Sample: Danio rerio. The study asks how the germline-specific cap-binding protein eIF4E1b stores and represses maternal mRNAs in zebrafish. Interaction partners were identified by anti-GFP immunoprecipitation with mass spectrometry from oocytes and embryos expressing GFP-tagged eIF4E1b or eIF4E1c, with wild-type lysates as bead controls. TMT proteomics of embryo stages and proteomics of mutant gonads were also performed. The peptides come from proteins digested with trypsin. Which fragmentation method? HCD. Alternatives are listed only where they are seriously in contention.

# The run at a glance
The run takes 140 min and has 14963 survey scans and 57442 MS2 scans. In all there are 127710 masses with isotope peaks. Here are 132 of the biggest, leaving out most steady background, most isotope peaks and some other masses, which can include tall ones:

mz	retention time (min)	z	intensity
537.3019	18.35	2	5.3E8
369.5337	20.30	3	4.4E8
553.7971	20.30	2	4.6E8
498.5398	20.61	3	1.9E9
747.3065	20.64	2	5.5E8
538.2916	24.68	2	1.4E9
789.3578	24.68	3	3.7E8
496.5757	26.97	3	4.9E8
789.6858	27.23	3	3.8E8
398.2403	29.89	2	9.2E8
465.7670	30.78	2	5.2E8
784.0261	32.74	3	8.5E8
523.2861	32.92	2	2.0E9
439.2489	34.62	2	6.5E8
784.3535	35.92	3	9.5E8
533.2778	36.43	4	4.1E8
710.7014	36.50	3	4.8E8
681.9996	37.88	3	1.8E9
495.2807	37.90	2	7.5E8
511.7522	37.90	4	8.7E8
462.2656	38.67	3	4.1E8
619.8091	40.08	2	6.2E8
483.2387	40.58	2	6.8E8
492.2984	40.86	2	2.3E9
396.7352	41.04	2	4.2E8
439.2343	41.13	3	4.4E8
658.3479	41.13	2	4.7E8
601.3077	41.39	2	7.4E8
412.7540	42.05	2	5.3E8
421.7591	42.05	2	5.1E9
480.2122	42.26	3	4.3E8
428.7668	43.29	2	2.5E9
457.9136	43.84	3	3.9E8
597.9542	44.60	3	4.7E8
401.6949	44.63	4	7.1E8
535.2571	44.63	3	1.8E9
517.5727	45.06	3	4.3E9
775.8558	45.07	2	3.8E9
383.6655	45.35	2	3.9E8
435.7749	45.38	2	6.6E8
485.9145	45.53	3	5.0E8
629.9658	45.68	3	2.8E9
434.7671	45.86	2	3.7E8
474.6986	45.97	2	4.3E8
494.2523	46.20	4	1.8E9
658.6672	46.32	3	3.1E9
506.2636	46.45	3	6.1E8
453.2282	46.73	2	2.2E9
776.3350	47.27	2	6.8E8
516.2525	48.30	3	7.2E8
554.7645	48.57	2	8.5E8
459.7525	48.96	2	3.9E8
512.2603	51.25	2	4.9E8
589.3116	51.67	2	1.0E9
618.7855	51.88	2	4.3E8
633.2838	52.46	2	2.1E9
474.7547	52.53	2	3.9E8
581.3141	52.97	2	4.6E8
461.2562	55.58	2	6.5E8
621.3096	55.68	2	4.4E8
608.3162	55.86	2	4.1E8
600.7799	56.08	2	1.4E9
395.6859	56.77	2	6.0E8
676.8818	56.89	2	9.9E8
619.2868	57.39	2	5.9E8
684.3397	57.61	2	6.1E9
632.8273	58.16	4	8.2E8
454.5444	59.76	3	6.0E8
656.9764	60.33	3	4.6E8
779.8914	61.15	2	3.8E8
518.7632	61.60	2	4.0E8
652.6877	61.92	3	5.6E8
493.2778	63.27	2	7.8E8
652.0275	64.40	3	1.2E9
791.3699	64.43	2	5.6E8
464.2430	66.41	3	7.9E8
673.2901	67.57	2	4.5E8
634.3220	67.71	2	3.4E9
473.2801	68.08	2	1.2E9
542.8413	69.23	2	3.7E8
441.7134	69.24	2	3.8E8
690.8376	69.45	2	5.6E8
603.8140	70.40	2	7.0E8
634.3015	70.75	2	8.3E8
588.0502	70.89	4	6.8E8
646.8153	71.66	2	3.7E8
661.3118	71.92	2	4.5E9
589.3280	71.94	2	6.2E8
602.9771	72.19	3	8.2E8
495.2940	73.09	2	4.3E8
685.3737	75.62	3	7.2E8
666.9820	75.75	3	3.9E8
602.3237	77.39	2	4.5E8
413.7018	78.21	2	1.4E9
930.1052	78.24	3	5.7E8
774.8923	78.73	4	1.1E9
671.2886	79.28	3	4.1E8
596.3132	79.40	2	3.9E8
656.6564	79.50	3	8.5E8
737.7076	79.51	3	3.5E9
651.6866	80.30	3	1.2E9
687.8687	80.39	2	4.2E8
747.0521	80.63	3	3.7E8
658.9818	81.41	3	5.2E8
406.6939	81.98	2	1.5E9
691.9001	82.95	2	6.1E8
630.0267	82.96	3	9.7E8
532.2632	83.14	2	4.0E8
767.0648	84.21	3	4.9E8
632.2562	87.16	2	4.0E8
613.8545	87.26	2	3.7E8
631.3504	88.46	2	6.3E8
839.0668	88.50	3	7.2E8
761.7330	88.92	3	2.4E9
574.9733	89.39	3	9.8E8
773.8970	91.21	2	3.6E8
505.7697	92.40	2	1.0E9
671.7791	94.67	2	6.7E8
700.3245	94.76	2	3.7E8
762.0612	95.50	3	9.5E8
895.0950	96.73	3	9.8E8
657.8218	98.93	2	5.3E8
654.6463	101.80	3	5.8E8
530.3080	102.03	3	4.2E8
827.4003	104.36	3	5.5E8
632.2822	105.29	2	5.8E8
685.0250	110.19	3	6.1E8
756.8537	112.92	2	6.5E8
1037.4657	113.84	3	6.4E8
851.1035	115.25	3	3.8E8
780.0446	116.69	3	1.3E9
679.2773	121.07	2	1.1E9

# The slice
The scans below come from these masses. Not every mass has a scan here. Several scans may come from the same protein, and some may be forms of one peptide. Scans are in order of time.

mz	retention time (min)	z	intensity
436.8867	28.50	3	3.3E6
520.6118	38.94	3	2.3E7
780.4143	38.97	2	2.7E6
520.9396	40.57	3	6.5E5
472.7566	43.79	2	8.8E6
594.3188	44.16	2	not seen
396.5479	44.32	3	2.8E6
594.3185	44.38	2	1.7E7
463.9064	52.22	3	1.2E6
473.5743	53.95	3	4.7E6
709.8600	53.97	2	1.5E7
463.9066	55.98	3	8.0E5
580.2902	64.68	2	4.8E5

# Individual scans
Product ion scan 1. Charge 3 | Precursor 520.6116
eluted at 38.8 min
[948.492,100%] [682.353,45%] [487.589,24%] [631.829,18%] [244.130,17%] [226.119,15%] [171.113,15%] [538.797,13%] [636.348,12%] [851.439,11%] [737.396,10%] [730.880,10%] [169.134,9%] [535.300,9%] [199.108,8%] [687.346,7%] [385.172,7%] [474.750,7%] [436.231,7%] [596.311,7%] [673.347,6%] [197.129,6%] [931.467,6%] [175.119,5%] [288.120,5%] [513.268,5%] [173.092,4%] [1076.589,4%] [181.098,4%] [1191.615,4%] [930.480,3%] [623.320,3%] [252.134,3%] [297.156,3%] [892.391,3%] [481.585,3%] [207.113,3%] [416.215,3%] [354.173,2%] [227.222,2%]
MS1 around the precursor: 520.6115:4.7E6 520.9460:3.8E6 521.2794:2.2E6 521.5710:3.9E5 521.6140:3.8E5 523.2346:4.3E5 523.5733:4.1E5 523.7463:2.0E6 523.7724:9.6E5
Sequence: VPTADKPNTTVNFR, 99%
From: Eukaryotic translation initiation factor 4 gamma, 3a (eif4g3a, A0A140LGN9)
Annotated peaks: {"948.492": "y8", "682.353": "y12++", "487.589": "y13+++", "631.829": "y11++", "244.130": "int(DK)", "171.113": "int(PT-CO)", "538.797": "y9++", "636.348": "y5", "851.439": "y7", "737.396": "y6", "730.880": "y13++", "169.134": "a2", "535.300": "y4", "199.108": "int(PT)", "385.172": "int(PTAD)", "474.750": "y8++", "436.231": "y3", "596.311": "y10++", "673.347": "y12-H2O++", "197.129": "b2", "931.467": "y8-NH3", "175.119": "y1", "288.120": "int(TAD)", "513.268": "b10++", "173.092": "int(TA)", "1076.589": "y9", "181.098": "int(PT-H2O)", "1191.615": "y10", "930.480": "y8-H2O", "623.320": "y11-NH3++", "416.215": "int(TADK)"}

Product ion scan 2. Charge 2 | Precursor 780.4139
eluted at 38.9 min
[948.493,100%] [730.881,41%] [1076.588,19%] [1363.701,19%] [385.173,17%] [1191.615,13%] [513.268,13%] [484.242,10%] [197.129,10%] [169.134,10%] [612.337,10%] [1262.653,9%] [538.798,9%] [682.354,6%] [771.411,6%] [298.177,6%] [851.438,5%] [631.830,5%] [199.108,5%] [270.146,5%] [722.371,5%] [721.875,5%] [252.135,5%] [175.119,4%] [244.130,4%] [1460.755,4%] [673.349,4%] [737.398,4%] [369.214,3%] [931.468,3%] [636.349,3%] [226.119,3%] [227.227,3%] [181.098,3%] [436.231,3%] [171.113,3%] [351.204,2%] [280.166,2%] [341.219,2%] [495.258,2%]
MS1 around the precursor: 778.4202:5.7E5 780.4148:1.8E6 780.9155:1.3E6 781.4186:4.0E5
The same neutral mass as scan 1, in a different charge state and at about the same time. Recurring here: that scan's y7, y8, y9, y9++, y10, y11++, y12++ and y13++.
Sequence: VPTADKPNTTVNFR, 99%
From: Eukaryotic translation initiation factor 4 gamma, 3a (eif4g3a, A0A140LGN9)
Annotated peaks: {"948.493": "y8", "730.881": "y13++", "1076.588": "y9", "1363.701": "y12", "385.173": "int(PTAD)", "1191.615": "y10", "513.268": "b10++", "484.242": "b5", "197.129": "b2", "169.134": "a2", "612.337": "b6", "1262.653": "y11", "538.798": "y9++", "682.354": "y12++", "771.411": "p-H2O++", "298.177": "b3", "851.438": "y7", "631.830": "y11++", "199.108": "int(PT)", "270.146": "int(PTA)", "722.371": "y13-NH3++", "721.875": "y13-H2O++", "252.135": "int(PTA-H2O)", "175.119": "y1", "244.130": "int(DK)", "1460.755": "y13", "673.349": "y12-H2O++", "737.398": "y6", "369.214": "b4", "931.468": "y8-NH3", "636.349": "y5", "181.098": "int(PT-H2O)", "436.231": "y3", "171.113": "int(PT-CO)", "351.204": "b4-H2O", "280.166": "b3-H2O", "341.219": "a4"}

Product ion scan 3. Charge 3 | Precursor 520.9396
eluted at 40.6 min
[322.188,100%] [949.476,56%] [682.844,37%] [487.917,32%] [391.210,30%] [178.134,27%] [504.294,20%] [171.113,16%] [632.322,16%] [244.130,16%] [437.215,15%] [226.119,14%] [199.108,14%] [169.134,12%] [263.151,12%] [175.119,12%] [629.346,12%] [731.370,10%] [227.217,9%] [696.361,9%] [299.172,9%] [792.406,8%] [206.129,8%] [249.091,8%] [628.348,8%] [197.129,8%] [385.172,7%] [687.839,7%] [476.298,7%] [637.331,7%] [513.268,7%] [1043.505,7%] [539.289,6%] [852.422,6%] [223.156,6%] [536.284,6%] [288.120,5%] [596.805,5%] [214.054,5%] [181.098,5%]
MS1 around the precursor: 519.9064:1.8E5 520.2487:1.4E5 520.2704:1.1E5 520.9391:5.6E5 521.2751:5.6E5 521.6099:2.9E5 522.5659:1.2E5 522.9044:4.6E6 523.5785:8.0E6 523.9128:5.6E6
Compared with scan 2, this peptide measures about 0.98 Da heavier. Recurring here: scan 2's b2, b10++ and y1. Moved by the same mass, divided by the ion's charge: scan 2's y3 to 437.215, y5 to 637.331, y7 to 852.422, y8 to 949.476, y9++ to 539.289.
Sequence: VPTADKPNTTVN(deam)FR, 99%
From: Eukaryotic translation initiation factor 4 gamma, 3a (eif4g3a, A0A140LGN9)
Annotated peaks: {"322.188": "y2", "949.476": "y8", "682.844": "y12++", "487.917": "y13+++", "171.113": "int(PT-CO)", "632.322": "y11++", "244.130": "int(DK)", "437.215": "y3", "199.108": "int(PT)", "169.134": "a2", "175.119": "y1", "731.370": "y13++", "197.129": "b2", "385.172": "int(PTAD)", "637.331": "y5", "513.268": "b10++", "539.289": "y9++", "852.422": "y7", "536.284": "y4", "288.120": "int(TAD)", "596.805": "y10++", "181.098": "int(PT-H2O)"}

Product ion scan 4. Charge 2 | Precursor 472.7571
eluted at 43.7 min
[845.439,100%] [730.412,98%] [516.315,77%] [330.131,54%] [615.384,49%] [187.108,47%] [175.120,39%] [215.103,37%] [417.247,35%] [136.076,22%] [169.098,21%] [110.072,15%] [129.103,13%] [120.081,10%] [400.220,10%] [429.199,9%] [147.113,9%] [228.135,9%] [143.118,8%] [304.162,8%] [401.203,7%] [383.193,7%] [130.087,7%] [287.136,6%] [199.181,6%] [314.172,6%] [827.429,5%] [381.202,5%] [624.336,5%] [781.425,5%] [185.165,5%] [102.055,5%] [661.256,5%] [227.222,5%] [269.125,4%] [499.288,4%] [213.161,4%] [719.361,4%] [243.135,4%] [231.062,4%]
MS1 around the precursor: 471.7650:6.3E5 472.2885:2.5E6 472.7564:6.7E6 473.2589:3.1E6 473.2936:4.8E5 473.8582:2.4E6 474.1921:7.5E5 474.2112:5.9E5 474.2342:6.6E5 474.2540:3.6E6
Sequence: VDDVVLER, 99%
From: Eukaryotic translation initiation factor 4 gamma, 3a (eif4g3a, A0A140LGN9)
Annotated peaks: {"845.439": "y7", "730.412": "y6", "516.315": "y4", "330.131": "b3", "615.384": "y5", "187.108": "a2", "175.120": "y1", "215.103": "b2", "417.247": "y3", "400.220": "y3-NH3", "429.199": "b4", "304.162": "y2", "401.203": "a4", "287.136": "y2-NH3", "314.172": "int(DVV)", "827.429": "y7-H2O", "185.165": "int(VL-CO)", "102.055": "immonium E", "499.288": "y4-NH3", "213.161": "int(VL)", "243.135": "int(LE)", "231.062": "int(DD)"}

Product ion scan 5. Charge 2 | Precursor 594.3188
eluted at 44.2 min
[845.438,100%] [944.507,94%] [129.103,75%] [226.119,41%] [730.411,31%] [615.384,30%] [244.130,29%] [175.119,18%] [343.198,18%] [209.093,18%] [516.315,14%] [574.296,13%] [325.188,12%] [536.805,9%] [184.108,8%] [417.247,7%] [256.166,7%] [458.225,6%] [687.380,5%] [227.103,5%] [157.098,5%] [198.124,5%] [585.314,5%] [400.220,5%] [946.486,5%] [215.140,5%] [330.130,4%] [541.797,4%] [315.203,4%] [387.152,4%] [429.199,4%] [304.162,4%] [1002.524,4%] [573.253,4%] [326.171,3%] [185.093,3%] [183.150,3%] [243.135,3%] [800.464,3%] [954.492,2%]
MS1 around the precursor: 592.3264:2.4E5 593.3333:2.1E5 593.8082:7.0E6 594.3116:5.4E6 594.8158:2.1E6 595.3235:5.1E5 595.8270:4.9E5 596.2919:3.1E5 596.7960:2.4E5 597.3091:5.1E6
Against scan 4, this peptide measures about 243.12 Da heavier. Shared peaks include scan 4's y1, y2, y3, y4, y5, y6 and y7. Moved by the same mass: that scan's b2 to 458.225 (b4 here), b3 to 573.253 (b5 here).
Sequence: DKVDDVVLER, 99%
From: Eukaryotic translation initiation factor 4 gamma, 3a (eif4g3a, A0A140LGN9)
Annotated peaks: {"845.438": "y7", "944.507": "y8", "226.119": "b2-H2O", "730.411": "y6", "615.384": "y5", "244.130": "b2", "175.119": "y1", "343.198": "b3", "516.315": "y4", "325.188": "b3-H2O", "536.805": "y9++", "417.247": "y3", "458.225": "b4", "227.103": "b2-NH3", "585.314": "p-H2O++", "400.220": "y3-NH3", "215.140": "int(LE-CO)", "330.130": "int(VDD)", "315.203": "a3", "429.199": "int(VDDV)", "304.162": "y2", "573.253": "b5", "326.171": "b3-NH3", "243.135": "int(LE)"}
Probable co-eluting peptide: SPSDILPSSQR [z=2] - b2 185.093, b4 387.152, y5 574.296, y6 687.380, y7 800.464, y9 1002.524

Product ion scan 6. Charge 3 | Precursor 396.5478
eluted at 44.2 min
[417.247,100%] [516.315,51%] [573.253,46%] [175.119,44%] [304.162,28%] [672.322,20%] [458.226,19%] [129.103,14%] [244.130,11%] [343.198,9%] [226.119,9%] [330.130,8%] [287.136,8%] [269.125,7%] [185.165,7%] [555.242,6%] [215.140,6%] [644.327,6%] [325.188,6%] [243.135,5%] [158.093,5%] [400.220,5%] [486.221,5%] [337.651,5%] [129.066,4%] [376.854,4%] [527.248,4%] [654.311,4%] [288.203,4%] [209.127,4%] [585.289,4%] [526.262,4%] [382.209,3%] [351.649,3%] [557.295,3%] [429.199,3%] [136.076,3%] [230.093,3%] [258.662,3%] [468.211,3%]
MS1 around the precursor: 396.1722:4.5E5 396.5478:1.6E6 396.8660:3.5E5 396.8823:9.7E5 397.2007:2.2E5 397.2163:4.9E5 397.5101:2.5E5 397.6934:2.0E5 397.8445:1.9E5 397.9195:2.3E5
The same neutral mass as scan 5, in a different charge state and at about the same time. The peaks in common include that scan's b2, b3, b4, b5, y1, y2, y3 and y4.
Sequence: DKVDDVVLER, 99%
From: Eukaryotic translation initiation factor 4 gamma, 3a (eif4g3a, A0A140LGN9)
Annotated peaks: {"417.247": "y3", "516.315": "y4", "573.253": "b5", "175.119": "y1", "304.162": "y2", "672.322": "b6", "458.226": "b4", "244.130": "b2", "343.198": "b3", "226.119": "b2-H2O", "330.130": "int(VDD)", "287.136": "y2-NH3", "555.242": "b5-H2O", "215.140": "int(LE-CO)", "644.327": "a6", "325.188": "b3-H2O", "243.135": "int(LE)", "158.093": "y1-NH3", "400.220": "y3-NH3", "654.311": "b6-H2O", "209.127": "y3++", "429.199": "int(VDDV)", "258.662": "y4++"}

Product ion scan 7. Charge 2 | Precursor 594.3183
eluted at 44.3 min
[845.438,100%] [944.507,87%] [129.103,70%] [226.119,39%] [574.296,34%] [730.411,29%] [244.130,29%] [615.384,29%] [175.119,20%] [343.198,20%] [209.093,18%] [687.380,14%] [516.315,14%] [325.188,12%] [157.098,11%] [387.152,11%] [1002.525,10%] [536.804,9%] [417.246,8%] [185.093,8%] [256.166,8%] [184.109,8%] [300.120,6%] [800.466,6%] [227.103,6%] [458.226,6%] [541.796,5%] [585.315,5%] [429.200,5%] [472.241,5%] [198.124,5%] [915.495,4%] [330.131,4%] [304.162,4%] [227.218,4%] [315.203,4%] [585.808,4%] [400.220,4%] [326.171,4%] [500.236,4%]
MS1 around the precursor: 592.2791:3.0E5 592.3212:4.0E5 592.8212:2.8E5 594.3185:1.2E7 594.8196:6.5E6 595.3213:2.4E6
The same neutral mass as scan 6, in a different charge state and at about the same time. Recurring here: that scan's b2, b3, b4, y1, y2, y3 and y4.
Sequence: DKVDDVVLER, 99%
From: Eukaryotic translation initiation factor 4 gamma, 3a (eif4g3a, A0A140LGN9)
Annotated peaks: {"845.438": "y7", "944.507": "y8", "226.119": "b2-H2O", "730.411": "y6", "244.130": "b2", "615.384": "y5", "175.119": "y1", "343.198": "b3", "516.315": "y4", "325.188": "b3-H2O", "536.804": "y9++", "417.246": "y3", "227.103": "b2-NH3", "458.226": "b4", "585.315": "p-H2O++", "429.200": "int(VDDV)", "330.131": "int(VDD)", "304.162": "y2", "315.203": "a3", "585.808": "p-NH3++", "400.220": "y3-NH3", "326.171": "b3-NH3"}
Probable co-eluting peptide: SPSDILPSSQR [z=2] - b2 185.093, b4 387.152, b5 500.236, y5 574.296, y6 687.380, y7 800.466, y8 915.495, y9 1002.525

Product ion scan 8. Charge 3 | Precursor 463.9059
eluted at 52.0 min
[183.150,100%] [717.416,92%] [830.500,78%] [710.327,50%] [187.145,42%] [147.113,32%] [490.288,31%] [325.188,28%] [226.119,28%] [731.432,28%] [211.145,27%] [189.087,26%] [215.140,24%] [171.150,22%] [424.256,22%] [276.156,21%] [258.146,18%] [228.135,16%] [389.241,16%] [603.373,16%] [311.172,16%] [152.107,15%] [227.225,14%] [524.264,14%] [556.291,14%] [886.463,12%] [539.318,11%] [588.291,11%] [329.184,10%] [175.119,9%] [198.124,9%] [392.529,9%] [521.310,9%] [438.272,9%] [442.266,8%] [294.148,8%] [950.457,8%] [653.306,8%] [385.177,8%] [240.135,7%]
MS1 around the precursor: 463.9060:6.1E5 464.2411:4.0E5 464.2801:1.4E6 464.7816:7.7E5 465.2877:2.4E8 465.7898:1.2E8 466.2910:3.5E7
Sequence: LTPQMFHQLM(ox)K, 80% / LTPQM(ox)FHQLMK, 10%
The doubt is over which residue is modified.
From: Eukaryotic translation initiation factor 4 gamma, 3a (eif4g3a, A0A140LGN9)
Annotated peaks under the best match: {"187.145": "a2", "147.113": "y1", "215.140": "b2", "556.291": "y9-CH4SO++", "886.463": "y7-CH4SO", "588.291": "y9++", "392.529": "y9+++", "294.148": "y2", "950.457": "y7"}

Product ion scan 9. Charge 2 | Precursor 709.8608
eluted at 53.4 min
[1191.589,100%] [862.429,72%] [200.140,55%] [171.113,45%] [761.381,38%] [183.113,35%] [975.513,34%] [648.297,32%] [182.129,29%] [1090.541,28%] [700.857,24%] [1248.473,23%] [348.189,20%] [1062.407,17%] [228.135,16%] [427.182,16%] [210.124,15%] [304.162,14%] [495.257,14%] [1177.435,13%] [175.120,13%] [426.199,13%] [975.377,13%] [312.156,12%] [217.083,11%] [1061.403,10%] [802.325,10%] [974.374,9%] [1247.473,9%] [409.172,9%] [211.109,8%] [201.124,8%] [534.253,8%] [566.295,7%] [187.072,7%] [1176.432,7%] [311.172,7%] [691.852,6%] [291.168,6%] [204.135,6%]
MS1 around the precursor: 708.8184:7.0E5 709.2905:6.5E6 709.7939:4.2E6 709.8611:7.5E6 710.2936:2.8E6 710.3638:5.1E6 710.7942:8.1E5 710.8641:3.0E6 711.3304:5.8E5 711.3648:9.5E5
Sequence: QVTDLTINTEER, 99%
From: Eukaryotic translation initiation factor 4 gamma, 3a (eif4g3a, A0A140LGN9)
Annotated peaks: {"1191.589": "y10", "862.429": "y7", "200.140": "a2", "761.381": "y6", "183.113": "int(VT-H2O)", "975.513": "y8", "648.297": "y5", "1090.541": "y9", "700.857": "p-H2O++", "228.135": "b2", "427.182": "b4-NH3", "210.124": "b2-H2O", "304.162": "y2", "175.120": "y1", "426.199": "b4-H2O", "312.156": "b3-NH3", "217.083": "int(TD)", "211.109": "b2-NH3", "201.124": "int(VT)", "534.253": "y4", "311.172": "b3-H2O"}

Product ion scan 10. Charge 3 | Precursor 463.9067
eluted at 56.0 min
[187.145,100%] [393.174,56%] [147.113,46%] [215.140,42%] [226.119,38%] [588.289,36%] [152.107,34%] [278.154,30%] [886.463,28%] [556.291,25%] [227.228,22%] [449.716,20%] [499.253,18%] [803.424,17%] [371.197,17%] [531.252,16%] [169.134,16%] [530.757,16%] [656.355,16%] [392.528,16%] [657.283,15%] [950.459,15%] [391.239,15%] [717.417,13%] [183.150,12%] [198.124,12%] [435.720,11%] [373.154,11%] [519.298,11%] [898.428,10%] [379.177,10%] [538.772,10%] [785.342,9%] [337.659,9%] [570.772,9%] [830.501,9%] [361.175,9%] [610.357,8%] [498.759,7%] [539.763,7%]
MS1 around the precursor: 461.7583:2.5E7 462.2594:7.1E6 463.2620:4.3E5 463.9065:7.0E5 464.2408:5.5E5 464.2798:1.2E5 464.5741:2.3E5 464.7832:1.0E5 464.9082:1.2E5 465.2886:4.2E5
Sequence: LTPQM(ox)FHQLMK, 99%
From: Eukaryotic translation initiation factor 4 gamma, 3a (eif4g3a, A0A140LGN9)
Annotated peaks: {"187.145": "a2", "147.113": "y1", "215.140": "b2", "226.119": "int(PQ)", "588.289": "y9++", "278.154": "y2", "886.463": "y7-CH4SO", "556.291": "y9-CH4SO++", "803.424": "y6", "531.252": "y8-NH3++", "656.355": "y5", "392.528": "y9+++", "657.283": "int(PQM(ox)FH)", "950.459": "y7", "391.239": "y3", "198.124": "int(PQ-CO)", "373.154": "int(PQM(ox))", "519.298": "y4", "785.342": "int(PQM(ox)FHQ)", "539.763": "y8++"}

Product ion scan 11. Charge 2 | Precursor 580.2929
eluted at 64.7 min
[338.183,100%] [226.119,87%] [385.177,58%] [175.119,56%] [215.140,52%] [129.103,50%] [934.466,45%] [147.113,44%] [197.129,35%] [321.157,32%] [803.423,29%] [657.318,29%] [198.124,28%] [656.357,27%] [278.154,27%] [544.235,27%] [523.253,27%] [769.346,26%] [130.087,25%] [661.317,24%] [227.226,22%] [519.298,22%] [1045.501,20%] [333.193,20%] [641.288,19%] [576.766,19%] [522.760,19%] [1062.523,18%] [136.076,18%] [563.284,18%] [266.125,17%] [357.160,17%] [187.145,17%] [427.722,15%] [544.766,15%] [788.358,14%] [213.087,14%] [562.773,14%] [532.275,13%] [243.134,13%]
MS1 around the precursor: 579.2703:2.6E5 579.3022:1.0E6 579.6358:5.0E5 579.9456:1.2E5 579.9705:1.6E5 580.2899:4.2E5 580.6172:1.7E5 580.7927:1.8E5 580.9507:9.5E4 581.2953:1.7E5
Against scan 10, this peptide measures about 230.13 Da lighter. Shared peaks include that scan's y1, y2, y4, y5 and y6.
Sequence: PQMFHQLMK, 99%
From: Eukaryotic translation initiation factor 4 gamma, 3a (eif4g3a, A0A140LGN9)
Annotated peaks: {"226.119": "b2", "385.177": "b6++", "129.103": "y1-H2O", "934.466": "y7", "147.113": "y1", "803.423": "y6", "198.124": "a2", "656.357": "y5", "278.154": "y2", "544.235": "int(QMFH)", "523.253": "y8-NH3++", "769.346": "b6", "130.087": "y1-NH3", "519.298": "y4", "1045.501": "y8-NH3", "641.288": "b5", "1062.523": "y8", "266.125": "int(HQ)", "357.160": "b3"}

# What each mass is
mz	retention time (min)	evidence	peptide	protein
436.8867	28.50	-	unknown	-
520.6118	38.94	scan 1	VPTADKPNTTVNFR	eif4g3a
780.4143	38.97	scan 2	VPTADKPNTTVNFR	eif4g3a
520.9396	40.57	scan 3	VPTADKPNTTVN(deam)FR	eif4g3a
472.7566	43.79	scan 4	VDDVVLER	eif4g3a
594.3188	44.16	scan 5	DKVDDVVLER	eif4g3a
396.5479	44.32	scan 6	DKVDDVVLER	eif4g3a
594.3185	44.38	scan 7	DKVDDVVLER	eif4g3a
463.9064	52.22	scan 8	LTPQMFHQLM(ox)K (site uncertain)	eif4g3a
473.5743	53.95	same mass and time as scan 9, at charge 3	QVTDLTINTEER	eif4g3a
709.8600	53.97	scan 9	QVTDLTINTEER	eif4g3a
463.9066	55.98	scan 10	LTPQM(ox)FHQLMK	eif4g3a
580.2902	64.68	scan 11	PQMFHQLMK	eif4g3a

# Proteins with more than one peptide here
- Scans 1, 2, 3, 4, 5, 6, 7, 8, 9, 10 and 11: 6 peptides of Eukaryotic translation initiation factor 4 gamma, 3a (eif4g3a, A0A140LGN9). These scans cover residues 886-908, 942-955 and 969-978 of its 1711 residues.